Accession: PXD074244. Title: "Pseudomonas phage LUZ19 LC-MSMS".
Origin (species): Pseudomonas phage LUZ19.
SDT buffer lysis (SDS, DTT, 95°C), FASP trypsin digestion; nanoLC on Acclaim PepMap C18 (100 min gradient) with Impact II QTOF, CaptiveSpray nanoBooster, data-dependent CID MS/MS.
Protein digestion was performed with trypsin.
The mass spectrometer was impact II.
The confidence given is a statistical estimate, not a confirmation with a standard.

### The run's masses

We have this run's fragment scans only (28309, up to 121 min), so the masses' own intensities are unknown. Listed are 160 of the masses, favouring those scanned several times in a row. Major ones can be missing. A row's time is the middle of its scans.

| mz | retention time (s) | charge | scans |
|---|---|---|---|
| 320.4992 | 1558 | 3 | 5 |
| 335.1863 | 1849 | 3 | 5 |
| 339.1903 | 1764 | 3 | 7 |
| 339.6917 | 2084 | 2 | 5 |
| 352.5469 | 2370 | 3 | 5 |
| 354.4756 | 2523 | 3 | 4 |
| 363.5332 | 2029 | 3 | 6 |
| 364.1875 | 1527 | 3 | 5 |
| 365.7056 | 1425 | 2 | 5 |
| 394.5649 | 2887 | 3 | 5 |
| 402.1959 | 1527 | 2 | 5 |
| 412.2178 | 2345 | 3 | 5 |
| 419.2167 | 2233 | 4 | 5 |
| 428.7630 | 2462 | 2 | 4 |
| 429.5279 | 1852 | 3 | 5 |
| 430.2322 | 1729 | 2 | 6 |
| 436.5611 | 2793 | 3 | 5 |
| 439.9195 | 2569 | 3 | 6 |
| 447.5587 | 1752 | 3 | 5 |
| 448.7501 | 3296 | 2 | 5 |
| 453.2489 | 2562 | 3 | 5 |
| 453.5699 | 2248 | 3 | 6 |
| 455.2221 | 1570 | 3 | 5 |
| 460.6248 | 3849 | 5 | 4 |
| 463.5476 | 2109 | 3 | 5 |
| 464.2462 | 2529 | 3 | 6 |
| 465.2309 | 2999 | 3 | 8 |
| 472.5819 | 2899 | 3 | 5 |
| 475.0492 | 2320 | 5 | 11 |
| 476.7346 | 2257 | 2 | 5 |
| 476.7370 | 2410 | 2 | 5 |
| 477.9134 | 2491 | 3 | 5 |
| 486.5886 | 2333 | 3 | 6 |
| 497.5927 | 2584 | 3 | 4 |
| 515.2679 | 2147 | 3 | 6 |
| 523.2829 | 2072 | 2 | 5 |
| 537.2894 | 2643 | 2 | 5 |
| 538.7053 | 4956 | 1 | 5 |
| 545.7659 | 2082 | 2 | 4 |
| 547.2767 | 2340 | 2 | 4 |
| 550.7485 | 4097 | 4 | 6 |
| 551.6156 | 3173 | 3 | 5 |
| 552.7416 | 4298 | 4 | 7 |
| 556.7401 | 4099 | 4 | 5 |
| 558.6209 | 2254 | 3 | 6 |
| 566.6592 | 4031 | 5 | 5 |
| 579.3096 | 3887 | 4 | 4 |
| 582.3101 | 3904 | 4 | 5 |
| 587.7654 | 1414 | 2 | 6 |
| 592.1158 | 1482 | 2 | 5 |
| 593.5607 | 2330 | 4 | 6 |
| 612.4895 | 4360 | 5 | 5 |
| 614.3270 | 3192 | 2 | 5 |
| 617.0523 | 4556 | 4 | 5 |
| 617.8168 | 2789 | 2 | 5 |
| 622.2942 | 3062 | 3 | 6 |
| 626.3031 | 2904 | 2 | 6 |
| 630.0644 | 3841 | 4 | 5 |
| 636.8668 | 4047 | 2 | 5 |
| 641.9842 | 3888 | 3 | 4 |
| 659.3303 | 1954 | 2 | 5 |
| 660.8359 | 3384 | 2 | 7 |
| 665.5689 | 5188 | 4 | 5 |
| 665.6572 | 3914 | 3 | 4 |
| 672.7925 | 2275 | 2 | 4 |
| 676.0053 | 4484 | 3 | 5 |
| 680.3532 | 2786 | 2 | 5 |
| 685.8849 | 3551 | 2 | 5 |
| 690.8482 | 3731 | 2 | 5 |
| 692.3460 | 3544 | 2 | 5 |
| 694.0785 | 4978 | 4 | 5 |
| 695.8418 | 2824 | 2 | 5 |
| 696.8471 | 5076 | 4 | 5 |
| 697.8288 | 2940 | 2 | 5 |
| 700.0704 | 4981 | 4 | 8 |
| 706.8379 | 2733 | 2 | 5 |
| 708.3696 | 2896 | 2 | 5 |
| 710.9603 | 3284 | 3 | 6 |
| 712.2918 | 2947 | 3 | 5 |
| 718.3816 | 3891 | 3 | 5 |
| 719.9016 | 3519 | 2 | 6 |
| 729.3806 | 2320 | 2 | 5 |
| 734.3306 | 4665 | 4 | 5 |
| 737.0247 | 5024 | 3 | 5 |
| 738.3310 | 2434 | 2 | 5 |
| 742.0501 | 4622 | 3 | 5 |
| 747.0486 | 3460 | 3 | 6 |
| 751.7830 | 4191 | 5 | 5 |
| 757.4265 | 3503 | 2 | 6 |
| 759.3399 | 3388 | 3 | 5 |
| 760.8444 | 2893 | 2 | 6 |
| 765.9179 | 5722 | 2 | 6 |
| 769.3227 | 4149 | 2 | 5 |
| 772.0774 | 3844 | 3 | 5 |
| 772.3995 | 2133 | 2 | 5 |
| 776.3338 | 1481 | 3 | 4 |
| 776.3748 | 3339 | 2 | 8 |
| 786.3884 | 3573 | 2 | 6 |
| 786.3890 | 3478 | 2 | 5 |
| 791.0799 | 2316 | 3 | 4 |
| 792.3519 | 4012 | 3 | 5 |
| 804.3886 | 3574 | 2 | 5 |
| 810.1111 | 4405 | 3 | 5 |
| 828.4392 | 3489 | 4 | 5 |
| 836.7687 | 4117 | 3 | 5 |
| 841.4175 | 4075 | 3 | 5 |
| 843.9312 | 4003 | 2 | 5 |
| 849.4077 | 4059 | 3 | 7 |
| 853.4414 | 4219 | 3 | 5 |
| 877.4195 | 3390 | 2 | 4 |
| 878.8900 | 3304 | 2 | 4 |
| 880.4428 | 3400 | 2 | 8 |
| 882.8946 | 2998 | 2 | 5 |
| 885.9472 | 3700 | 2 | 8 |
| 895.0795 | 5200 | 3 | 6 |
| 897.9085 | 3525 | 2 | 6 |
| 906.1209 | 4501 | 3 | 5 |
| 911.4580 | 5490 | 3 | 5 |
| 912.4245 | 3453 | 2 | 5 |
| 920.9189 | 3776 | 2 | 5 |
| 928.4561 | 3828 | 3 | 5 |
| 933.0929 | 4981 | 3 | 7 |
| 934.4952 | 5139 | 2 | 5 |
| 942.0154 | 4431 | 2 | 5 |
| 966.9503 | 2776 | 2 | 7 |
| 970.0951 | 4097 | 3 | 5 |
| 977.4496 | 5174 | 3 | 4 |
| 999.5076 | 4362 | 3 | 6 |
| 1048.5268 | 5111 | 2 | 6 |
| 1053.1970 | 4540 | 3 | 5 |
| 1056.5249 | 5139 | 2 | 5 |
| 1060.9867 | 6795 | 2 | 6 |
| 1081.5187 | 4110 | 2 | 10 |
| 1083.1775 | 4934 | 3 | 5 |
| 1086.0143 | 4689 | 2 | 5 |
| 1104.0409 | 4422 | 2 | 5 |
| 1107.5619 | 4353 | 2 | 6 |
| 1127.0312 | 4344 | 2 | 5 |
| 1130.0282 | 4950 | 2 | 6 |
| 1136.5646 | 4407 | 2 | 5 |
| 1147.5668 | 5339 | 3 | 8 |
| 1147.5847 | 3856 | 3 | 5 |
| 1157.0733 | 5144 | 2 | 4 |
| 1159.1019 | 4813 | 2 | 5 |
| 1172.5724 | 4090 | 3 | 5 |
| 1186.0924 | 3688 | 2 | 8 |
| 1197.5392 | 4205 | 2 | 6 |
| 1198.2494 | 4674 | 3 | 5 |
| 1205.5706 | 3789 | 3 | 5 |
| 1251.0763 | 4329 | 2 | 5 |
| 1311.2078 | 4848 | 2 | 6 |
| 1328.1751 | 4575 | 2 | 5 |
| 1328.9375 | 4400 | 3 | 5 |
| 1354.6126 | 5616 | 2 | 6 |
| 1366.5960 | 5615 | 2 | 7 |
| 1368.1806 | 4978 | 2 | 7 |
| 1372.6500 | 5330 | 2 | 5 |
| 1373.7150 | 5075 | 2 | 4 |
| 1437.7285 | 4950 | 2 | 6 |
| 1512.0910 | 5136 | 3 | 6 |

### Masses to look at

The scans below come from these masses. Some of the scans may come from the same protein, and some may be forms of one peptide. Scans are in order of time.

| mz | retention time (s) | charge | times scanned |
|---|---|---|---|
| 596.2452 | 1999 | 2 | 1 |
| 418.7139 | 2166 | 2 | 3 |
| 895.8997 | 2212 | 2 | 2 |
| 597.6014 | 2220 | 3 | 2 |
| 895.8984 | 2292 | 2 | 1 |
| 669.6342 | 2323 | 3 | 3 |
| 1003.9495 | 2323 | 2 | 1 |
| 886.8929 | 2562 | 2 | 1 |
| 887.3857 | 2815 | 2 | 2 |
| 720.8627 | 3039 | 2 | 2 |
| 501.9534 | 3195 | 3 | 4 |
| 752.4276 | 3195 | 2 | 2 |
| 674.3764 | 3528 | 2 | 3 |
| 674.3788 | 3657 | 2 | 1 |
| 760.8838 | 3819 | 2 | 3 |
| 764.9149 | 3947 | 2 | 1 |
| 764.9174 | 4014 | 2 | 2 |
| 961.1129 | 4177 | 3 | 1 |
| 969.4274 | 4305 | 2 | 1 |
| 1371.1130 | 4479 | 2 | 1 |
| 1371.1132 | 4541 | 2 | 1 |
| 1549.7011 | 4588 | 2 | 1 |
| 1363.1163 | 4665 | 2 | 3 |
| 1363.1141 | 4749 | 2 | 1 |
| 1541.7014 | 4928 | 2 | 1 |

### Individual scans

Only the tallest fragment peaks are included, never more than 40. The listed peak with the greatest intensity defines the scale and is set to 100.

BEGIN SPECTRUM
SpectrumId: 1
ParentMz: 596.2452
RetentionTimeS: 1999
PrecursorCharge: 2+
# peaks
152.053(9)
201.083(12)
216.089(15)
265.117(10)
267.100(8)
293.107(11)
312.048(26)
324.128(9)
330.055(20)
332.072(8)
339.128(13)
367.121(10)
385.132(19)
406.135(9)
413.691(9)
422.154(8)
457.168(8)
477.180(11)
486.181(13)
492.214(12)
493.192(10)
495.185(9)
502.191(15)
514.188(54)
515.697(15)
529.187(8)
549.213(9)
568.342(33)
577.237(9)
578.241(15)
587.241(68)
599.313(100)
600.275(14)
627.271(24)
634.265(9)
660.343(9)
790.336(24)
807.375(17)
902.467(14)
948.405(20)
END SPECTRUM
Putative peptide: QDGTYLGHEDG
Estimated probability: 0.99
Competing matches: -
Source protein: Tail fibre protein (gp41, A9J7D2)
Interpreted peaks: y4 457.168 | y5 514.188 | y6 627.271 | y7 790.336 | y9 948.405 | b4-NH3 385.132 | b9-H2O++ 492.214 | precursor-H2O++ 587.241 | int. GHE 324.128

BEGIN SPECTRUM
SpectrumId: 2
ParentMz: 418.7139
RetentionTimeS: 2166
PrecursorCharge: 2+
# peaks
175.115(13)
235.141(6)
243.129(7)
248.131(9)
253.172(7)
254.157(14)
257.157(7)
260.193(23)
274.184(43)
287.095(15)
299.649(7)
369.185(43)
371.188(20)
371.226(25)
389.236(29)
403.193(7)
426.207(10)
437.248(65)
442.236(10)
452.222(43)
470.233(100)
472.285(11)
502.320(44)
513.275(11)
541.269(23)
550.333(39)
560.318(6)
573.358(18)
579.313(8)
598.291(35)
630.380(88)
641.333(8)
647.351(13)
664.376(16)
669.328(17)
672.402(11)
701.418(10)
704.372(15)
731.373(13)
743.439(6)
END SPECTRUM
Putative peptide: N[+0.9840]GNLYVR
Estimated probability: 0.99
Competing matches: -
Source protein: Tail fibre protein (gp41, A9J7D2)
Interpreted peaks: y1 175.115 | y2 274.184 | y3 437.248 | y4 550.333 | y5 664.376 | b3 287.095 | y2-NH3 257.157 | y5-NH3 647.351 | y6-NH3 704.372

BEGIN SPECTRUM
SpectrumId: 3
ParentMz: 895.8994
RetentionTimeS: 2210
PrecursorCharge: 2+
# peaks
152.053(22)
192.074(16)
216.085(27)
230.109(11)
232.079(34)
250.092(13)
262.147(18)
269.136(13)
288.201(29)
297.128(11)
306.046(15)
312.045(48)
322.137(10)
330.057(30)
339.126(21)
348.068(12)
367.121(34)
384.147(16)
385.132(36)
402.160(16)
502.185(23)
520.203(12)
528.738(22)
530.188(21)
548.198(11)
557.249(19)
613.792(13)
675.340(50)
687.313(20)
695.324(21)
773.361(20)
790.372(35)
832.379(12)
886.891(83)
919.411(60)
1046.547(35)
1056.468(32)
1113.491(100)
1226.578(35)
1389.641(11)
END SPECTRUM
Relative to scan 1, this peptide measures about 599.31 Da heavier. Moved by the same mass: scan 1's y4 to 1056.468 (y9 here), y5 to 1113.491 (y10 here), y6 to 1226.578 (y11 here), y7 to 1389.641 (y12 here).
Putative peptide: QDGTYLGHEDGSNEIR
Estimated probability: 0.99
Competing matches: -
Source protein: Tail fibre protein (gp41, A9J7D2)
Interpreted peaks: y2 288.201 | y6 675.340 | y7 790.372 | y8 919.411 | y9 1056.468 | y9++ 528.738 | y10 1113.491 | y10++ 557.249 | y11 1226.578 | y11++ 613.792 | y12 1389.641 | y12++ 695.324 | b4 402.160 | b4-H2O 384.147 | b4-NH3 385.132 | b5-NH3 548.198 | precursor-H2O++ 886.891 | int. GTY 322.137

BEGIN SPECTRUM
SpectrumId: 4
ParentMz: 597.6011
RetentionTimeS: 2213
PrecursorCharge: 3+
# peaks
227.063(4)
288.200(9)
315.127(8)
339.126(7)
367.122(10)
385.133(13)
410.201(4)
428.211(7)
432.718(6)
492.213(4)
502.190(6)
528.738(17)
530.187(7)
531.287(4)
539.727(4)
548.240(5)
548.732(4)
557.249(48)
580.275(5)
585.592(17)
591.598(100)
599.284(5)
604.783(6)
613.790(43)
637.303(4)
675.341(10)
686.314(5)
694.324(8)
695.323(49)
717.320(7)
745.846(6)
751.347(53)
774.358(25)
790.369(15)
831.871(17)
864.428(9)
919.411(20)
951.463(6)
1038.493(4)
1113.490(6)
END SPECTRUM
The same neutral mass as scan 3, in a different charge state and at about the same time. Shared peaks include scan 3's y6, y7, y8, y9++, y10, y10++, y11++ and y12++.
Putative peptide: QDGTYLGHEDGSNEIR
Estimated probability: 0.99
Competing matches: -
Source protein: Tail fibre protein (gp41, A9J7D2)
Interpreted peaks: y2 288.200 | y4 531.287 | y6 675.341 | y7 790.369 | y8 919.411 | y9++ 528.738 | y10 1113.490 | y10++ 557.249 | y11++ 613.790 | y12++ 695.323 | y13++ 745.846 | y14++ 774.358 | y15++ 831.871 | y10-H2O++ 548.240 | y10-NH3++ 548.732 | y11-H2O++ 604.783 | y12-H2O++ 686.314 | b2-NH3 227.063 | b4-NH3 385.133 | b7-H2O 717.320 | b9-H2O++ 492.213 | precursor-H2O+++ 591.598

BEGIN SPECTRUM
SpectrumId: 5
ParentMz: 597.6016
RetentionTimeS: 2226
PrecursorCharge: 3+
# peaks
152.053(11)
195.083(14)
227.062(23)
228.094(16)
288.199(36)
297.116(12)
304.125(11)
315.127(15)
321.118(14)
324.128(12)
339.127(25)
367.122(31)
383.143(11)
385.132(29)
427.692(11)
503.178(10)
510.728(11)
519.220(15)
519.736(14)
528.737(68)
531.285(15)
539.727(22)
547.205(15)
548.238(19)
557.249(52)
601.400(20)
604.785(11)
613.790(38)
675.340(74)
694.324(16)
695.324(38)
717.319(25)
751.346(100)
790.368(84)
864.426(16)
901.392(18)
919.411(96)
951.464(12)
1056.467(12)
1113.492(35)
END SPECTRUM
The same neutral mass as scan 3, in a different charge state and at about the same time. Recurring here: scan 3's y7, y8, y9, y9++, y10, y10++, y11++ and y12++.
Putative peptide: QDGTYLGHEDGSNEIR
Estimated probability: 0.99
Competing matches: -
Source protein: Tail fibre protein (gp41, A9J7D2)
Interpreted peaks: y2 288.199 | y4 531.285 | y6 675.340 | y7 790.368 | y8 919.411 | y9 1056.467 | y9++ 528.737 | y10 1113.492 | y10++ 557.249 | y11++ 613.790 | y12++ 695.324 | y8-H2O 901.392 | y9-H2O++ 519.736 | y10-H2O++ 548.238 | y11-H2O++ 604.785 | b2-NH3 227.062 | b4-NH3 385.132 | b5-H2O 547.205 | b7-H2O 717.319 | b8-H2O++ 427.692 | int. GHE 324.128

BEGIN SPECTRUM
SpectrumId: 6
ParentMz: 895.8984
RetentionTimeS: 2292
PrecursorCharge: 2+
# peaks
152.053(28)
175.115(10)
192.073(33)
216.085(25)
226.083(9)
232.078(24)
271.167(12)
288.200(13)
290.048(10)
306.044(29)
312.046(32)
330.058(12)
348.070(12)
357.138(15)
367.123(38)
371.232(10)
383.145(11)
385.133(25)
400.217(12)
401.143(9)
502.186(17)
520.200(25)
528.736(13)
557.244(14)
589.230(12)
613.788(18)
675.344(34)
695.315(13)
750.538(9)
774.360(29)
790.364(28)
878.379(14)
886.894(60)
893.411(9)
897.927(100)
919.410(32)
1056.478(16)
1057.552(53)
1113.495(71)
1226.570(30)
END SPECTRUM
The same neutral mass as scan 5, in a different charge state. Shared peaks include scan 5's y7, y8, y9, y9++, y10, y10++, y11++ and y12++.
Putative peptide: QDGTYLGHEDGSNEIR
Estimated probability: 0.99
Competing matches: -
Source protein: Tail fibre protein (gp41, A9J7D2)
Interpreted peaks: y1 175.115 | y2 288.200 | y6 675.344 | y7 790.364 | y8 919.410 | y9 1056.478 | y9++ 528.736 | y10 1113.495 | y10++ 557.244 | y11 1226.570 | y11++ 613.788 | y12++ 695.315 | y14++ 774.360 | y3-NH3 400.217 | b2-H2O 226.083 | b4-NH3 385.133 | precursor-H2O++ 886.894

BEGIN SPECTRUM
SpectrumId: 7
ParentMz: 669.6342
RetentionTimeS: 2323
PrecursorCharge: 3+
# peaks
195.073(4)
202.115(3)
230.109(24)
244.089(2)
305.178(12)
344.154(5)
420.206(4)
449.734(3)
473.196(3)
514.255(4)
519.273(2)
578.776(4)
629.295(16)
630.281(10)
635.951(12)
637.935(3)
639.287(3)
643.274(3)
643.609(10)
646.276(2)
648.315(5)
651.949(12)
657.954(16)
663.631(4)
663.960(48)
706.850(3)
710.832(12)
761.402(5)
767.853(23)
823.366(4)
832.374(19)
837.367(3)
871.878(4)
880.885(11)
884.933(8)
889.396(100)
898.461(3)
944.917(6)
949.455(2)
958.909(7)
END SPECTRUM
Putative peptide: TQNENYTEEHLEVDTGK
Estimated probability: 0.99
Competing matches: -
Source protein: Tail fibre protein (gp41, A9J7D2)
Interpreted peaks: y3 305.178 | y4 420.206 | y5 519.273 | y6 648.315 | y7 761.402 | y8 898.461 | y8++ 449.734 | y9++ 514.255 | y10++ 578.776 | y11++ 629.295 | y12++ 710.832 | y13++ 767.853 | y14++ 832.374 | y15++ 889.396 | y16+++ 635.951 | b2 230.109 | b3 344.154 | b4 473.196 | y14-H2O++ 823.366 | y15-NH3++ 880.885 | y16-NH3++ 944.917 | a2 202.115 | precursor-H2O+++ 663.631 | precursor-NH3+++ 663.960

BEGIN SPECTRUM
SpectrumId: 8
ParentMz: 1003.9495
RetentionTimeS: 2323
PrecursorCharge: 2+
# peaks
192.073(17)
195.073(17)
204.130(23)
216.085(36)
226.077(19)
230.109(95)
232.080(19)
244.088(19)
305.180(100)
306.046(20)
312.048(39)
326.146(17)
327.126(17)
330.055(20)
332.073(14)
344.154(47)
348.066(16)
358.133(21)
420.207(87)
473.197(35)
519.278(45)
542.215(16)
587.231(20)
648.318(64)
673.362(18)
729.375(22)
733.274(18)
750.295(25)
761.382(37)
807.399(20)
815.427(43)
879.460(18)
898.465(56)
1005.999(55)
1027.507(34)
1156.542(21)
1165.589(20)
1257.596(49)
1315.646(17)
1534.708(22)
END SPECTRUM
The same neutral mass as scan 7, at another charge and at about the same time. The peaks in common include scan 7's b2, b3, b4, y3, y4, y5, y6 and y8.
Putative peptide: TQNENYTEEHLEVDTGK
Estimated probability: 0.99
Competing matches: -
Source protein: Tail fibre protein (gp41, A9J7D2)
Interpreted peaks: y2 204.130 | y3 305.180 | y4 420.207 | y5 519.278 | y6 648.318 | y8 898.465 | y9 1027.507 | y10 1156.542 | y11 1257.596 | y13 1534.708 | b2 230.109 | b3 344.154 | b4 473.197 | b5 587.231 | b6 750.295 | b3-H2O 326.146 | b3-NH3 327.126 | b6-NH3 733.274 | int. NEN 358.133

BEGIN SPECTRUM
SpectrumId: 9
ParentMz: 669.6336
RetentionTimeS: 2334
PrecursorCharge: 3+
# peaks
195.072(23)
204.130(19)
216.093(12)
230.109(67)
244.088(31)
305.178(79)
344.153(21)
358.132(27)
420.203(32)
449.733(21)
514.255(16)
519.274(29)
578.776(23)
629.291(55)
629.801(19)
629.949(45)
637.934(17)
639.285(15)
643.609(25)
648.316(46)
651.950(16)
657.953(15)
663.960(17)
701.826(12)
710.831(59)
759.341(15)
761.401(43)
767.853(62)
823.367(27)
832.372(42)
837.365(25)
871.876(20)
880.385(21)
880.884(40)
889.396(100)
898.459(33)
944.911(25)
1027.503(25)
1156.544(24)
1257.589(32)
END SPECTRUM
Same precursor as scan 7 and at about the same time. The peaks in common include that scan's y8, y8++, y9++, y10++, y12++, y13++, y14++ and y15++.
Putative peptide: TQNENYTEEHLEVDTGK
Estimated probability: 0.99
Competing matches: -
Source protein: Tail fibre protein (gp41, A9J7D2)
Interpreted peaks: y3 305.178 | y4 420.203 | y5 519.274 | y6 648.316 | y7 761.401 | y8 898.459 | y8++ 449.733 | y9 1027.503 | y9++ 514.255 | y10 1156.544 | y10++ 578.776 | y11 1257.589 | y12++ 710.831 | y13++ 767.853 | y14++ 832.372 | y15++ 889.396 | b2 230.109 | b3 344.153 | y12-H2O++ 701.826 | y13-NH3++ 759.341 | y14-H2O++ 823.367 | y15-H2O++ 880.385 | y15-NH3++ 880.884 | y16-NH3++ 944.911 | precursor-NH3+++ 663.960 | int. NEN 358.132

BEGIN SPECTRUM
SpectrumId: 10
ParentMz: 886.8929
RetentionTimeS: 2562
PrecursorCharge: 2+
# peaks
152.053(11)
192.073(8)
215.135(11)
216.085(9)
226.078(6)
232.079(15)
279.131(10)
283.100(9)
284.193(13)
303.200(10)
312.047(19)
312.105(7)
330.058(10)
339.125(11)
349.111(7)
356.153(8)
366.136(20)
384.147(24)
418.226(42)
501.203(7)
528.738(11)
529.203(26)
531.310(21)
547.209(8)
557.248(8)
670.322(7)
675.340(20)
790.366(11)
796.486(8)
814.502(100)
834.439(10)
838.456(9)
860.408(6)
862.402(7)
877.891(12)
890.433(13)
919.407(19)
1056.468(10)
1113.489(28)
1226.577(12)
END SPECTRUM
Compared with scan 4, the neutral mass is about 18.01 Da lighter. Recurring here: that scan's y6, y7, y8, y9++, y10 and y10++.
Putative peptide: QD[-18.0106]GTYLGHEDGSNEIR
Estimated probability: 0.65
Competing matches: QDGT[-18.0106]YLGHEDGSNEIR (0.20)
The fragments leave the site open.
Source protein: Tail fibre protein (gp41, A9J7D2)
Interpreted peaks (first sequence): y6 675.340 | y7 790.366 | y8 919.407 | y9 1056.468 | y9++ 528.738 | y10 1113.489 | y10++ 557.248 | y11 1226.577 | b2 226.078 | b3 283.100 | b4 384.147 | b5 547.209 | b4-H2O 366.136 | b5-H2O 529.203 | a4 356.153 | precursor-H2O++ 877.891

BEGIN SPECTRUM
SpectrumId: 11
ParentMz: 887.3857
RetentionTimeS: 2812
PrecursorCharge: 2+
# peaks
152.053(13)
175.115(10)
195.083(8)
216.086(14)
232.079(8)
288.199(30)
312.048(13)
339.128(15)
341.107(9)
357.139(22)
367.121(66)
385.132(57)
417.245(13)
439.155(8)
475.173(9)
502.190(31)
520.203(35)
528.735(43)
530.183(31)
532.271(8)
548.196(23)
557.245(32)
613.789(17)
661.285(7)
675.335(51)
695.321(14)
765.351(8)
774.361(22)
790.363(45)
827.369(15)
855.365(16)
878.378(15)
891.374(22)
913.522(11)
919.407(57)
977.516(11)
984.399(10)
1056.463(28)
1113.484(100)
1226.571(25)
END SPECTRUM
Relative to scan 4, this peptide measures about 17.02 Da lighter. Recurring here: scan 4's y7, y8, y9++, y10, y10++, y11++, y12++ and y14++.
Putative peptide: [-17.0265]-QDGTYLGHEDGSNEIR
Estimated probability: 0.99
Competing matches: -
Source protein: Tail fibre protein (gp41, A9J7D2)
Interpreted peaks: y1 175.115 | y2 288.199 | y3 417.245 | y6 675.335 | y7 790.363 | y8 919.407 | y9 1056.463 | y9++ 528.735 | y10 1113.484 | y10++ 557.245 | y11 1226.571 | y11++ 613.789 | y12++ 695.321 | y14++ 774.361 | b4 385.132 | b5 548.196 | b6 661.285 | b8 855.365 | b9 984.399 | y14-H2O++ 765.351 | b4-H2O 367.121 | b5-H2O 530.183 | a4 357.139 | a5 520.203 | precursor-H2O++ 878.378 | int. GHED 439.155

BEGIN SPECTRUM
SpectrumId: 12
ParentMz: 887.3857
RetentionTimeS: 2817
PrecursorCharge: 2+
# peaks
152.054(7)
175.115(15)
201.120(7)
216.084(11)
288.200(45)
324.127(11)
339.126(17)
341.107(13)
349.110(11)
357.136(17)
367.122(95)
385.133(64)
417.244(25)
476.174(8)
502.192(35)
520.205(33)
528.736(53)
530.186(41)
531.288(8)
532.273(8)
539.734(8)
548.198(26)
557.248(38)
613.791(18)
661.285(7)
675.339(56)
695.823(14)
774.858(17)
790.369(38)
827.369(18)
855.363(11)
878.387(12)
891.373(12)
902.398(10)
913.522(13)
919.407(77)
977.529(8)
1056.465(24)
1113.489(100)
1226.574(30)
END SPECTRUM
The same precursor as scan 11 and at about the same time. The peaks in common include scan 11's y7, y8, y9, y9++, y10, y10++, y11 and y11++.
Putative peptide: [-17.0265]-QDGTYLGHEDGSNEIR
Estimated probability: 0.99
Competing matches: -
Source protein: Tail fibre protein (gp41, A9J7D2)
Interpreted peaks: y2 288.200 | y3 417.244 | y4 531.288 | y6 675.339 | y7 790.369 | y8 919.407 | y9 1056.465 | y9++ 528.736 | y10 1113.489 | y10++ 557.248 | y11 1226.574 | y11++ 613.791 | b4 385.133 | b5 548.198 | b6 661.285 | b8 855.363 | b4-H2O 367.122 | b5-H2O 530.186 | a5 520.205 | a8 827.369 | precursor-H2O++ 878.387 | int. GHE 324.127

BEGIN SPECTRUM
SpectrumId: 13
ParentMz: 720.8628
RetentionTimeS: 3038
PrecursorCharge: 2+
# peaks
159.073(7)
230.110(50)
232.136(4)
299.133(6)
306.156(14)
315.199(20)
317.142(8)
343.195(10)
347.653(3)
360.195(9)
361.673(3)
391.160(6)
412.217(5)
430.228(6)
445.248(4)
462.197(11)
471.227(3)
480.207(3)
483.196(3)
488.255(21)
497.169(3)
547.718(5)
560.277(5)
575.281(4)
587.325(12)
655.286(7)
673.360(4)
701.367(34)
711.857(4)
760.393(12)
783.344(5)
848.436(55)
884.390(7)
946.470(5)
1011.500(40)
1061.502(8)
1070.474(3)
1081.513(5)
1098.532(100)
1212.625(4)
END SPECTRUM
Putative peptide: TGAISYFNVQQGR
Estimated probability: 0.99
Competing matches: -
Source protein: Tail fibre protein (gp41, A9J7D2)
Interpreted peaks: y2 232.136 | y3 360.195 | y4 488.255 | y5 587.325 | y6 701.367 | y7 848.436 | y8 1011.500 | y9 1098.532 | b2 159.073 | b3 230.110 | b4 343.195 | b5 430.228 | b10 1081.513 | y4-NH3 471.227 | b5-H2O 412.217 | b6-H2O 575.281 | a4 315.199 | precursor-H2O++ 711.857
Looks chimeric with: AYM[+15.9949]DWSIDQAAR (2+), giving y4 445.248 | b4 497.169 | y5 560.277 | y6 673.360 | y7 760.393 | y8 946.470 | y9 1061.502

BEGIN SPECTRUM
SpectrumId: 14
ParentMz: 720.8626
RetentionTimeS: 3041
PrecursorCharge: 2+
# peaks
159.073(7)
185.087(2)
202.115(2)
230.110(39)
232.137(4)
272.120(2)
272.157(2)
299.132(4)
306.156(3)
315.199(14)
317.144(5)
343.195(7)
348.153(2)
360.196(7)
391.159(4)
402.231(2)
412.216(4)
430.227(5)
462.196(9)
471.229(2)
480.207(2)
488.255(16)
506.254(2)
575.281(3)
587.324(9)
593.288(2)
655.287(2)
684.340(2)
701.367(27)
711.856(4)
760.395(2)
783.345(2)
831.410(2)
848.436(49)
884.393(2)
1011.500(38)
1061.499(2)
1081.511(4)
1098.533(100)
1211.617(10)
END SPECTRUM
The same precursor as scan 13 and at about the same time. Recurring here: that scan's y2, y3, y4, y5, y6, y7, y8 and y9.
Putative peptide: TGAISYFNVQQGR
Estimated probability: 0.99
Competing matches: -
Source protein: Tail fibre protein (gp41, A9J7D2)
Interpreted peaks: y2 232.137 | y3 360.196 | y4 488.255 | y5 587.324 | y6 701.367 | y7 848.436 | y8 1011.500 | y8++ 506.254 | y9 1098.533 | y10 1211.617 | b3 230.110 | b4 343.195 | b5 430.227 | b6 593.288 | b10 1081.511 | y4-NH3 471.229 | y6-NH3 684.340 | y7-NH3 831.410 | b5-H2O 412.216 | b6-H2O 575.281 | a3 202.115 | a4 315.199 | a5 402.231 | precursor-H2O++ 711.856 | int. AIS 272.157

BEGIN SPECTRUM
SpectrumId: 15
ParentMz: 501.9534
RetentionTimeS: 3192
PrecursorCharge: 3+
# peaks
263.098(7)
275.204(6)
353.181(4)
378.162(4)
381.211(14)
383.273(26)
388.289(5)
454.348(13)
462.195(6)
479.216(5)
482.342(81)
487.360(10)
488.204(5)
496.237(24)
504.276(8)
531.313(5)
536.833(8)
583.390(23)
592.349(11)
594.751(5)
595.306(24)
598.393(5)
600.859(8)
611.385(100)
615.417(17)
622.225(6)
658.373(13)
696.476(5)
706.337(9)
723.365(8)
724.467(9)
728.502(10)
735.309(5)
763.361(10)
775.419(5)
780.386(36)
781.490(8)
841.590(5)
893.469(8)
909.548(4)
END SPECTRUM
Putative peptide: RLLVELGQVDYAK
Estimated probability: 0.99
Competing matches: -
Source protein: Tail fibre protein (gp41, A9J7D2)
Interpreted peaks: y3 381.211 | y4 496.237 | y5 595.306 | y6 723.365 | y7 780.386 | y8 893.469 | b3 383.273 | b4 482.342 | b5 611.385 | b6 724.467 | b7 781.490 | b8 909.548 | y4-NH3 479.216 | y6-NH3 706.337 | y6-H2O++ 353.181 | y7-NH3 763.361 | a4 454.348 | a5 583.390 | a6 696.476 | int. VDY 378.162

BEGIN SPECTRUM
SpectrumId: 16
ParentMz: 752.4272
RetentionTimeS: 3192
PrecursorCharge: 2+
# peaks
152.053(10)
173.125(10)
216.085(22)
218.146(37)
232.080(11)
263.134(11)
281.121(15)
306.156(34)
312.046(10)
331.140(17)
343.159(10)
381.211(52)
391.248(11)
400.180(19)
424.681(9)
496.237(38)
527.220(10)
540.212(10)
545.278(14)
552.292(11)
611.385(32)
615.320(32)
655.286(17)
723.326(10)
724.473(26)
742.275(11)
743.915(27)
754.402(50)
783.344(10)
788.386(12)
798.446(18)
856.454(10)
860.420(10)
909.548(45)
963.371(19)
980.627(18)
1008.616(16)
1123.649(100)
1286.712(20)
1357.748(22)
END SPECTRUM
Same neutral mass as scan 15, in a different charge state and at about the same time. Shared peaks include scan 15's b5, b6, b8, y3 and y4.
Putative peptide: RLLVELGQVDYAK
Estimated probability: 0.99
Competing matches: -
Source protein: Tail fibre protein (gp41, A9J7D2)
Interpreted peaks: y2 218.146 | y3 381.211 | y4 496.237 | b5 611.385 | b6 724.473 | b7++ 391.248 | b8 909.548 | b9 1008.616 | b10 1123.649 | b11 1286.712 | b12 1357.748 | y10-H2O++ 552.292 | a9 980.627 | precursor-NH3++ 743.915 | int. QVD 343.159 | int. GQVD 400.180

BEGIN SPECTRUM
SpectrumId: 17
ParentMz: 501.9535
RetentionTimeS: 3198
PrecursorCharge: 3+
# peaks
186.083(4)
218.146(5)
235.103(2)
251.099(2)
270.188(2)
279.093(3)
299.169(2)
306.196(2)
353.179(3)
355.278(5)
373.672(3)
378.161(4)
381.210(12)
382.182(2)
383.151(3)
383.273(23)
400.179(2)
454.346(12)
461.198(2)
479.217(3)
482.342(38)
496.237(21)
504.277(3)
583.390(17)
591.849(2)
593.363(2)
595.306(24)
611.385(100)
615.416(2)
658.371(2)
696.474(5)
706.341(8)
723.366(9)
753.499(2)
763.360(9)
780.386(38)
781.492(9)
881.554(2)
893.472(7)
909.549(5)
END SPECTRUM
Same precursor as scan 15 and at about the same time. Recurring here: that scan's b7, b8, y3, y4, y5, y6, y7 and y8.
Putative peptide: RLLVELGQVDYAK
Estimated probability: 0.99
Competing matches: -
Source protein: Tail fibre protein (gp41, A9J7D2)
Interpreted peaks: y2 218.146 | y3 381.210 | y4 496.237 | y5 595.306 | y6 723.366 | y7 780.386 | y8 893.472 | b2 270.188 | b3 383.273 | b4 482.342 | b5 611.385 | b5++ 306.196 | b7 781.492 | b8 909.549 | y4-NH3 479.217 | y6-NH3 706.341 | y6-H2O++ 353.179 | y7-NH3 763.360 | y7-NH3++ 382.182 | a3 355.278 | a4 454.346 | a5 583.390 | a7 753.499 | a8 881.554 | int. LGQ 299.169 | int. GQVD 400.179

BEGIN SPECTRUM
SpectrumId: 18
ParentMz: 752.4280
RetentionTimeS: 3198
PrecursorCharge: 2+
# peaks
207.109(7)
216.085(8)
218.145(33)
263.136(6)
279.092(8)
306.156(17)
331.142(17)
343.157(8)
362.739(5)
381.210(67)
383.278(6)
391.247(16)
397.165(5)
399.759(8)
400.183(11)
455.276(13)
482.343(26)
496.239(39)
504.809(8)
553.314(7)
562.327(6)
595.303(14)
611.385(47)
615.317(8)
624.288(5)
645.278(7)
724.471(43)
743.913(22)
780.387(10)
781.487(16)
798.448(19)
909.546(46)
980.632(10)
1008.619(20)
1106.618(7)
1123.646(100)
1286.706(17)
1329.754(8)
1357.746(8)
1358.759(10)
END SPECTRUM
Same precursor as scan 16 and at about the same time. The peaks in common include that scan's b7++, b8, b9, b10, b11, b12, y3 and y4.
Putative peptide: RLLVELGQVDYAK
Estimated probability: 0.99
Competing matches: -
Source protein: Tail fibre protein (gp41, A9J7D2)
Interpreted peaks: y3 381.210 | y4 496.239 | y5 595.303 | y7 780.387 | b3 383.278 | b4 482.343 | b5 611.385 | b6 724.471 | b6++ 362.739 | b7 781.487 | b7++ 391.247 | b8 909.546 | b8++ 455.276 | b9 1008.619 | b9++ 504.809 | b10 1123.646 | b10++ 562.327 | b11 1286.706 | b12 1357.746 | y12-H2O 1329.754 | b10-NH3 1106.618 | b10-H2O++ 553.314 | precursor-NH3++ 743.913 | int. GQVD 400.183 | b12 isotope 1358.759

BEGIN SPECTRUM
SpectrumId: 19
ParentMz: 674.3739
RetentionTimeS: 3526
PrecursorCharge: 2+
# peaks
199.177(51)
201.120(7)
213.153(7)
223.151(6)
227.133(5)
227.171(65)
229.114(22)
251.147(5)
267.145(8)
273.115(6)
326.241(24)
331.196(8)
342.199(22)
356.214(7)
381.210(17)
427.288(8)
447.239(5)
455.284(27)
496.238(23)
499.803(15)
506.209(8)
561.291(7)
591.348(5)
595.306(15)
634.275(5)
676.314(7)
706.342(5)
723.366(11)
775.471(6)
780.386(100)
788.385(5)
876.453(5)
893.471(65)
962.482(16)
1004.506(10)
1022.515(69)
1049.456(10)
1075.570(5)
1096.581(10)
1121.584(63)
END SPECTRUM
Against scan 15, this peptide measures about 156.11 Da lighter. The peaks in common include that scan's y3, y4, y5, y6, y7 and y8. Shifted by that mass: scan 15's b3 to 227.171 (b2 here), b4 to 326.241 (b3 here), b5 to 455.284 (b4 here).
Putative peptide: LLVELGQVDYAK
Estimated probability: 0.99
Competing matches: -
Source protein: Tail fibre protein (gp41, A9J7D2)
Interpreted peaks: y3 381.210 | y4 496.238 | y5 595.306 | y6 723.366 | y7 780.386 | y8 893.471 | y8++ 447.239 | y9 1022.515 | y10 1121.584 | y10++ 561.291 | b2 227.171 | b3 326.241 | b4 455.284 | y2-NH3 201.120 | y6-NH3 706.342 | y8-NH3 876.453 | y9-H2O 1004.506 | a2 199.177 | a4 427.288 | int. LVE 342.199

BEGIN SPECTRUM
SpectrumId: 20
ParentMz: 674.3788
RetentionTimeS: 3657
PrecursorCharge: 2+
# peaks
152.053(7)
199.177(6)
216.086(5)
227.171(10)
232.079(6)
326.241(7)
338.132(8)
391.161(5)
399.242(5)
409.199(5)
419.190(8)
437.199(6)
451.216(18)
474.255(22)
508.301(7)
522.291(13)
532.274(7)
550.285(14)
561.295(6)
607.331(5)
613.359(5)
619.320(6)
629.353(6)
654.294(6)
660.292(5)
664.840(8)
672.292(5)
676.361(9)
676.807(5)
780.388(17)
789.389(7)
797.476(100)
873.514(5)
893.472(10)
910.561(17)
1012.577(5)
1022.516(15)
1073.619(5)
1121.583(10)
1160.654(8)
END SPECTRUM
The same precursor as scan 19, but 2 min later. The peaks in common include scan 19's b3, y7, y8, y9, y10 and y10++.
Putative peptide: LLVELGQVDYAK
Estimated probability: 0.90
Competing matches: -
Source protein: Tail fibre protein (gp41, A9J7D2)
Interpreted peaks: y7 780.388 | y8 893.472 | y9 1022.516 | y10 1121.583 | y10++ 561.295 | b3 326.241

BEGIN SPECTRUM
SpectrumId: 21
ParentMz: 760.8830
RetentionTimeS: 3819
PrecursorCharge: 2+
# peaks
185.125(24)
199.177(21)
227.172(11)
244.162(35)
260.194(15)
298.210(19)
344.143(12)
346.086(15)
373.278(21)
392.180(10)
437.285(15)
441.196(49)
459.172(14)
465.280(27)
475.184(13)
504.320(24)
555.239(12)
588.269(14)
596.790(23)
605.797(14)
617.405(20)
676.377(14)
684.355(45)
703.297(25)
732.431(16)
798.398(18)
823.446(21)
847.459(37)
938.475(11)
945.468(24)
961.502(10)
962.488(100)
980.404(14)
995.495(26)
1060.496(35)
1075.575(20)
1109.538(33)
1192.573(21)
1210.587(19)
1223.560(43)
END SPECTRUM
Putative peptide: ALIYDFNPDLDPK
Estimated probability: 0.99
Competing matches: -
Source protein: Tail fibre protein (gp41, A9J7D2)
Interpreted peaks: y2 244.162 | y6 684.355 | y7 798.398 | y8 945.468 | y9 1060.496 | y10 1223.560 | b2 185.125 | b3 298.210 | int. DLD 344.143 | int. IYD 392.180 | int. PDLD 441.196
Looks chimeric with: IITHPNFNGNTLDNDIMLIK (3+), giving y3 373.278 | b4 465.280 | y4 504.320 | y5 617.405 | b6 676.377 | y6 732.431 | b7 823.446 | y8 961.502

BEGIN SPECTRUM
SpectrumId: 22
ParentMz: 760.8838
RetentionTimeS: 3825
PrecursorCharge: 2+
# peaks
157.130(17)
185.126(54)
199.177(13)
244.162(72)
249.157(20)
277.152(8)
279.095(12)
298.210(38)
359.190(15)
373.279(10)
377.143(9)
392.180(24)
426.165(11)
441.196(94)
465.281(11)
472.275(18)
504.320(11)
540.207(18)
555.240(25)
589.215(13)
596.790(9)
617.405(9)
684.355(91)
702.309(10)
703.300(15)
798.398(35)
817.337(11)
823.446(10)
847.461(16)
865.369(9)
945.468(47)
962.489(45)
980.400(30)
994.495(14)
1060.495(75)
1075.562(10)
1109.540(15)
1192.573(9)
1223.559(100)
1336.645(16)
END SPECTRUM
Same precursor as scan 21 and at about the same time. Recurring here: scan 21's b2, b3, y2, y6, y7, y8, y9 and y10.
Putative peptide: ALIYDFNPDLDPK
Estimated probability: 0.99
Competing matches: -
Source protein: Tail fibre protein (gp41, A9J7D2)
Interpreted peaks: y2 244.162 | y3 359.190 | y4 472.275 | y6 684.355 | y7 798.398 | y8 945.468 | y9 1060.495 | y10 1223.559 | y11 1336.645 | b2 185.126 | b3 298.210 | a2 157.130 | int. IY 277.152 | int. YD 279.095 | int. DFN 377.143 | int. IYD 392.180 | int. YDF 426.165 | int. PDLD 441.196 | int. YDFN 540.207

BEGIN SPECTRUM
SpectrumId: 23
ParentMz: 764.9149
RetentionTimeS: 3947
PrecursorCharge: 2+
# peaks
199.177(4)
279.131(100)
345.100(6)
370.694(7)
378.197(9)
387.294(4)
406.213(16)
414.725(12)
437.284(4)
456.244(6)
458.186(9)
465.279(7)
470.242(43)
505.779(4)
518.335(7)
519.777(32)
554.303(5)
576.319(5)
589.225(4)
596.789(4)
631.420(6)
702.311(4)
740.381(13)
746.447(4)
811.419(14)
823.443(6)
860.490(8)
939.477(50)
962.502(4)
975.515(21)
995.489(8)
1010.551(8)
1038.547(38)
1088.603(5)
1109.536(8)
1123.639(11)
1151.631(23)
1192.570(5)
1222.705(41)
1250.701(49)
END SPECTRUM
Putative peptide: RPGATAWAQVIVPY
Estimated probability: 0.99
Competing matches: -
Source protein: Tail fibre protein (gp41, A9J7D2)
Interpreted peaks: y2 279.131 | y3 378.197 | b6 554.303 | b7 740.381 | b7++ 370.694 | b8 811.419 | b8++ 406.213 | b9 939.477 | b9++ 470.242 | b10 1038.547 | b10++ 519.777 | b11 1151.631 | b11++ 576.319 | b12 1250.701 | a10 1010.551 | a11 1123.639 | a12 1222.705

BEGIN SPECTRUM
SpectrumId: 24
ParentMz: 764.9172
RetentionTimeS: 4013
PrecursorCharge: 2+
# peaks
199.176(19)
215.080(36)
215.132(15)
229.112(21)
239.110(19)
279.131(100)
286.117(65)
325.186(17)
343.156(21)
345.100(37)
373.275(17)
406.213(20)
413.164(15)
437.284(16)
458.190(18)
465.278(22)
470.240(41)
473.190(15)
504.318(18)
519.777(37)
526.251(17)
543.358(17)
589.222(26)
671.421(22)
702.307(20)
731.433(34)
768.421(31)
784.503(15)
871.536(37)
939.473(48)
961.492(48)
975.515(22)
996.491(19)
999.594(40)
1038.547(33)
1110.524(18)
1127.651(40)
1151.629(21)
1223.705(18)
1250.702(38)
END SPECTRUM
The same precursor as scan 23. The peaks in common include that scan's b8++, b9, b9++, b10, b10++, b11, b12 and y2.
Putative peptide: RPGATAWAQVIVPY
Estimated probability: 0.70
Competing matches: -
Source protein: Tail fibre protein (gp41, A9J7D2), if the peptide is right
Interpreted peaks: y2 279.131 | y8 975.515 | b8++ 406.213 | b9 939.473 | b9++ 470.240 | b10 1038.547 | b10++ 519.777 | b11 1151.629 | b12 1250.702

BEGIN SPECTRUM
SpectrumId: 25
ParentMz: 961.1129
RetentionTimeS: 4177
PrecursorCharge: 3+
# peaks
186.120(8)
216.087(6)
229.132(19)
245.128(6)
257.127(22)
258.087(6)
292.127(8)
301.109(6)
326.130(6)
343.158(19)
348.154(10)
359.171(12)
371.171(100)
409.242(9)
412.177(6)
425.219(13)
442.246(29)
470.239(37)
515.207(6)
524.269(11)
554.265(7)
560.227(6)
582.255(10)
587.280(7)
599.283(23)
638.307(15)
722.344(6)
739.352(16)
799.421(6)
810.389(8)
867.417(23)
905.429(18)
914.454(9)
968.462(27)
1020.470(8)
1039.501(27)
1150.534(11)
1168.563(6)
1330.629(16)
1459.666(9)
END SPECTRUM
Putative peptide: RDISDVLDFC[+57.0215]DGGVAIQDPSQGMMVR
Estimated probability: 0.60
Competing matches: -
Source protein: Tail fibre protein (gp41, A9J7D2), if the peptide is right
Interpreted peaks: y8 905.429 | y9 1020.470 | b5 587.280 | b7 799.421 | b8 914.454 | b16++ 867.417

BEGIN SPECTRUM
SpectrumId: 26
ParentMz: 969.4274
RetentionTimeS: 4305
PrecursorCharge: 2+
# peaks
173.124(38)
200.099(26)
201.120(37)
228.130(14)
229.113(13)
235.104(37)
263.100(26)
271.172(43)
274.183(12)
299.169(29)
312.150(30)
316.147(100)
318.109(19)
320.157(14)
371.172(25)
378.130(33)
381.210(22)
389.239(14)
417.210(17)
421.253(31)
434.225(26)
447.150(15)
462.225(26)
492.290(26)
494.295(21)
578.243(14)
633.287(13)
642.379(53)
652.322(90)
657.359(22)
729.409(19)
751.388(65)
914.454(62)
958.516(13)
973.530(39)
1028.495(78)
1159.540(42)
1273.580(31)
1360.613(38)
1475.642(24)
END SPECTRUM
Putative peptide: SLDFDSNMNYVC[+57.0215]AFVR
Estimated probability: 0.99
Competing matches: -
Source protein: Tail fibre protein (gp41, A9J7D2)
Interpreted peaks: y2 274.183 | y3 421.253 | y4 492.290 | y5 652.322 | y6 751.388 | y7 914.454 | y8 1028.495 | y9 1159.540 | y10 1273.580 | y11 1360.613 | y12 1475.642 | b2 201.120 | b3 316.147 | b5 578.243 | int. DF 263.100 | int. DFD 378.130

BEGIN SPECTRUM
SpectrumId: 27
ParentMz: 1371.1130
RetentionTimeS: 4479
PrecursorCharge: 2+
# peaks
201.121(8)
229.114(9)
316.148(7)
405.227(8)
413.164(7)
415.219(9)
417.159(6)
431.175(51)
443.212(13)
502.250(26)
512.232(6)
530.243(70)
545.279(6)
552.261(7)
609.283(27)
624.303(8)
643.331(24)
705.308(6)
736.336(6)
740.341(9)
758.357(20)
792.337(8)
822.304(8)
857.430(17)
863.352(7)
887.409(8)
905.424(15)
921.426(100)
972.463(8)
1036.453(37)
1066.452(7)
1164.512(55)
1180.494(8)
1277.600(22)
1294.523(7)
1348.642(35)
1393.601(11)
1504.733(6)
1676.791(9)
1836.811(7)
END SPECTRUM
Putative peptide: DISDVLDFC[+57.0215]DGGVAIQDPSQGM[+15.9949]MVR
Estimated probability: 0.85
Competing matches: DISDVLDFC[+57.0215]DGGVAIQDPSQGMM[+15.9949]VR (0.10)
The fragments leave the site open.
Source protein: Tail fibre protein (gp41, A9J7D2)
Interpreted peaks (first sequence): y3 405.227 | y4 552.261 | y5 609.283 | y8 921.426 | y9 1036.453 | y10 1164.512 | y11 1277.600 | y12 1348.642 | y14 1504.733 | y16 1676.791 | y17 1836.811 | b2 229.114 | b3 316.148 | b4 431.175 | b5 530.243 | b6 643.331 | b7 758.357 | b8 905.424 | b10 1180.494 | b12 1294.523 | b13 1393.601 | y8-CH4SO 857.430 | b4-H2O 413.164 | b5-H2O 512.232 | b7-H2O 740.341 | b8-H2O 887.409 | a2 201.121 | a5 502.250 | int. ISDV 415.219 | int. DVLD 443.212

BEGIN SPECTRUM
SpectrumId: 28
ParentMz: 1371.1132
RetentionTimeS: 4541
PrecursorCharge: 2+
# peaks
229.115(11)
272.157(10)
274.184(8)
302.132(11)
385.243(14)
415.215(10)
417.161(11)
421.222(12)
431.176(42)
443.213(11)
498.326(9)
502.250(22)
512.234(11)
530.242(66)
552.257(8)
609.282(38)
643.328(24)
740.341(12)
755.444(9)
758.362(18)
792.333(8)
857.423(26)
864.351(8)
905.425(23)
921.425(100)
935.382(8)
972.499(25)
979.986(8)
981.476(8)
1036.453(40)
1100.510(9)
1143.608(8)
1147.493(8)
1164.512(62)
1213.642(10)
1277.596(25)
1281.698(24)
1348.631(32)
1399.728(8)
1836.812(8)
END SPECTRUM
Same precursor as scan 27. A modification may sit on another residue here, which would move the fragments between the two sites. The peaks in common include scan 27's y4, y5, y8, y9, y10, y11, y12 and y17.
Putative peptide: DISDVLDFC[+57.0215]DGGVAIQDPSQGMM[+15.9949]VR
Estimated probability: 0.95
Competing matches: -
Source protein: Tail fibre protein (gp41, A9J7D2)
Interpreted peaks: y2 274.184 | y3 421.222 | y4 552.257 | y5 609.282 | y8 921.425 | y9 1036.453 | y10 1164.512 | y11 1277.596 | y12 1348.631 | y17 1836.812 | b2 229.115 | b4 431.176 | b5 530.242 | b6 643.328 | b7 758.362 | b8 905.425 | y8-CH4SO 857.423 | y10-CH4SO 1100.510 | y10-NH3 1147.493 | b5-H2O 512.234 | b7-H2O 740.341 | a5 502.250 | int. SDV 302.132 | int. ISDV 415.215 | int. DVLD 443.213

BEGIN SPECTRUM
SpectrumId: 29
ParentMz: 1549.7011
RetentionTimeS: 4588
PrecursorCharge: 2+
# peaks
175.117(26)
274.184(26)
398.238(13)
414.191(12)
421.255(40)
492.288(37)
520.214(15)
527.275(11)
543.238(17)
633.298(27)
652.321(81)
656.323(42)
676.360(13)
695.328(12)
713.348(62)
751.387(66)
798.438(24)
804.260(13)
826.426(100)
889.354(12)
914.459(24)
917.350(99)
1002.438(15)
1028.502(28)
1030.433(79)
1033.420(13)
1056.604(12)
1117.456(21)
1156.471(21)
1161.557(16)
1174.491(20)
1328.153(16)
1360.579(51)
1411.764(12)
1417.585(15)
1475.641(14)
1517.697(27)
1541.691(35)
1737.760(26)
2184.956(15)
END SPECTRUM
Compared with scan 26, this peptide measures about 1160.55 Da heavier. Shared peaks include that scan's y2, y3, y4, y5, y6, y7, y8 and y12.
Putative peptide: IGGGIEEGISTM[+15.9949]SLDFDSNMNYVC[+57.0215]AFVR
Estimated probability: 0.95
Competing matches: -
Source protein: Tail fibre protein (gp41, A9J7D2)
Interpreted peaks: y1 175.117 | y2 274.184 | y3 421.255 | y4 492.288 | y5 652.321 | y6 751.387 | y7 914.459 | y8 1028.502 | y12 1475.641 | y14 1737.760 | b5 398.238 | b6 527.275 | b7 656.323 | b8 713.348 | b9 826.426 | b12 1161.557 | b21 2184.956 | b8-H2O 695.328 | a9 798.438 | precursor-CH4SO++ 1517.697

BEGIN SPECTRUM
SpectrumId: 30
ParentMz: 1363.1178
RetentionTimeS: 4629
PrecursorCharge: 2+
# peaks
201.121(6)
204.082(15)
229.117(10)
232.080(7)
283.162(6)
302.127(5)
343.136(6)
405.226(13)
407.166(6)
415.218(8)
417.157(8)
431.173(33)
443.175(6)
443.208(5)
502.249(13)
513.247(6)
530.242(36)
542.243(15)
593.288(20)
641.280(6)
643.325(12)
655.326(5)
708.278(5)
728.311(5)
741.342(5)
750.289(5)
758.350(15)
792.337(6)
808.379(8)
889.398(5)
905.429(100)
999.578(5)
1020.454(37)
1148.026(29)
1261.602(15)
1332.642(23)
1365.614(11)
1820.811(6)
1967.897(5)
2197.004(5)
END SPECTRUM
Relative to scan 27, the neutral mass is about 15.99 Da lighter. Recurring here: that scan's b2, b4, b5, b6, b7, b8 and y3. Moved by the same mass: scan 27's y5 to 593.288, y9 to 1020.454, y11 to 1261.602, y12 to 1332.642.
Putative peptide: DISDVLDFC[+57.0215]DGGVAIQDPSQGMMVR
Estimated probability: 0.99
Competing matches: -
Source protein: Tail fibre protein (gp41, A9J7D2)
Interpreted peaks: y3 405.226 | y5 593.288 | y7 808.379 | y9 1020.454 | y11 1261.602 | y12 1332.642 | y18 1967.897 | y21++ 1148.026 | b2 229.117 | b4 431.173 | b5 530.242 | b6 643.325 | b7 758.350 | b8 905.429 | b17 1820.811 | a2 201.121 | a5 502.249 | int. ISDV 415.218

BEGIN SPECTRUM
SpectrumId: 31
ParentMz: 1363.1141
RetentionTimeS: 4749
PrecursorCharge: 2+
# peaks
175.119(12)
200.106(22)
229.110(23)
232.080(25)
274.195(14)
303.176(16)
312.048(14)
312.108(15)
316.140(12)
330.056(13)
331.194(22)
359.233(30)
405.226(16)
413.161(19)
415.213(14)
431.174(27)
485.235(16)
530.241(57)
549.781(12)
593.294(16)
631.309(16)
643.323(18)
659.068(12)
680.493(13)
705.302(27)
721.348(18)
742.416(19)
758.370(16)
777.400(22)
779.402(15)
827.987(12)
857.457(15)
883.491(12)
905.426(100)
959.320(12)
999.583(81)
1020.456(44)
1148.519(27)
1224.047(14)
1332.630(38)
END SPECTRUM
The same precursor as scan 30, but 2 min later. Recurring here: that scan's b4, b5, b6, b8, y3, y5, y9 and y12.
Putative peptide: DISDVLDFC[+57.0215]DGGVAIQDPSQGMMVR
Estimated probability: 0.99
Competing matches: -
Source protein: Tail fibre protein (gp41, A9J7D2)
Interpreted peaks: y1 175.119 | y3 405.226 | y5 593.294 | y6 721.348 | y9 1020.456 | y10 1148.519 | y12 1332.630 | b4 431.174 | b5 530.241 | b6 643.323 | b7 758.370 | b8 905.426 | b4-H2O 413.161

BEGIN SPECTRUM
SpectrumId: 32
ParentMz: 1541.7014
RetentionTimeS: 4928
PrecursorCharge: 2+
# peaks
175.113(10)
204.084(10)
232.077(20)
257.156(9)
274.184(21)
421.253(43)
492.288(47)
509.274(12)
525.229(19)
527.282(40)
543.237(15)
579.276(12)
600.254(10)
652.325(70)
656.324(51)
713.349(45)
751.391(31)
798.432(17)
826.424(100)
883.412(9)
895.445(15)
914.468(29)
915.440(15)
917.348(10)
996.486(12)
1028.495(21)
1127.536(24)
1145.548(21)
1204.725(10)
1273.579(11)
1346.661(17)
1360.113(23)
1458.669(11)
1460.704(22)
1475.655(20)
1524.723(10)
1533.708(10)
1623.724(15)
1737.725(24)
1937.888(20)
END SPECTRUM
Relative to scan 29, this peptide measures about 16.00 Da lighter. The peaks in common include that scan's y3, y4, y5, y6, y7, y8, y12 and y14. Shifted by that mass: that scan's b12 to 1145.548.
Putative peptide: IGGGIEEGISTMSLDFDSNMNYVC[+57.0215]AFVR
Estimated probability: 0.99
Competing matches: -
Source protein: Tail fibre protein (gp41, A9J7D2)
Interpreted peaks: y2 274.184 | y3 421.253 | y4 492.288 | y5 652.325 | y6 751.391 | y7 914.468 | y8 1028.495 | y10 1273.579 | y12 1475.655 | y14 1737.725 | y16 1937.888 | b6 527.282 | b7 656.324 | b8 713.349 | b9 826.424 | b12 1145.548 | b15 1460.704 | y2-NH3 257.156 | b6-H2O 509.274 | b10-H2O 895.445 | b11-H2O 996.486 | b12-H2O 1127.536 | a9 798.432

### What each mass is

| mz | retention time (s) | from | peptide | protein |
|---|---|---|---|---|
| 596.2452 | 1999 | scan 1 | QDGTYLGHEDG | gp41 |
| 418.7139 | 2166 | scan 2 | N[+0.9840]GNLYVR | gp41 |
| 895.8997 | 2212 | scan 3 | QDGTYLGHEDGSNEIR | gp41 |
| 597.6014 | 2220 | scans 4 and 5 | QDGTYLGHEDGSNEIR | gp41 |
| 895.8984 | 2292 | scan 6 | QDGTYLGHEDGSNEIR | gp41 |
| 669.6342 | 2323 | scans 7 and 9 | TQNENYTEEHLEVDTGK | gp41 |
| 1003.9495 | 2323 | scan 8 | TQNENYTEEHLEVDTGK | gp41 |
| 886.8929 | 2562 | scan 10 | QD[-18.0106]GTYLGHEDGSNEIR (site uncertain) | gp41 |
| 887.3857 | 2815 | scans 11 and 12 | [-17.0265]-QDGTYLGHEDGSNEIR | gp41 |
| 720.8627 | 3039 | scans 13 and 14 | TGAISYFNVQQGR | gp41 |
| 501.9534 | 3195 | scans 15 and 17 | RLLVELGQVDYAK | gp41 |
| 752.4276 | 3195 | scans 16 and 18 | RLLVELGQVDYAK | gp41 |
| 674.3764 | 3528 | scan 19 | LLVELGQVDYAK | gp41 |
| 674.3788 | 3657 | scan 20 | LLVELGQVDYAK | gp41 |
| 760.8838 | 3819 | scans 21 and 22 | ALIYDFNPDLDPK | gp41 |
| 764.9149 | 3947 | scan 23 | RPGATAWAQVIVPY | gp41 |
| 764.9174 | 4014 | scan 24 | RPGATAWAQVIVPY (uncertain) | gp41, if the peptide is right |
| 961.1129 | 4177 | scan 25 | RDISDVLDFC[+57.0215]DGGVAIQDPSQGMMVR (uncertain) | gp41, if the peptide is right |
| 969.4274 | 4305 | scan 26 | SLDFDSNMNYVC[+57.0215]AFVR | gp41 |
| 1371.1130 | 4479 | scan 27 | DISDVLDFC[+57.0215]DGGVAIQDPSQGM[+15.9949]MVR (site uncertain) | gp41 |
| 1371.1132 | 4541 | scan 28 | DISDVLDFC[+57.0215]DGGVAIQDPSQGMM[+15.9949]VR | gp41 |
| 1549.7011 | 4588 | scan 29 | IGGGIEEGISTM[+15.9949]SLDFDSNMNYVC[+57.0215]AFVR | gp41 |
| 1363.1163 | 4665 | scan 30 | DISDVLDFC[+57.0215]DGGVAIQDPSQGMMVR | gp41 |
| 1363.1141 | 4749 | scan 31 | DISDVLDFC[+57.0215]DGGVAIQDPSQGMMVR | gp41 |
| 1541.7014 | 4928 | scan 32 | IGGGIEEGISTMSLDFDSNMNYVC[+57.0215]AFVR | gp41 |

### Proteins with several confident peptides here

- Scans 1, 2, 3, 4, 5, 6, 7, 8, 9, 10, 11, 12, 13, 14, 15, 16, 17, 18, 19, 20, 21, 22, 23, 26, 27, 28, 29, 30, 31 and 32: 12 peptides of Tail fibre protein (gp41, A9J7D2). These scans cover residues 2-14, 27-51, 59-102, 106-131, 138-151 and 154-177 of its 201 residues. Scans 24 and 25 may belong here too.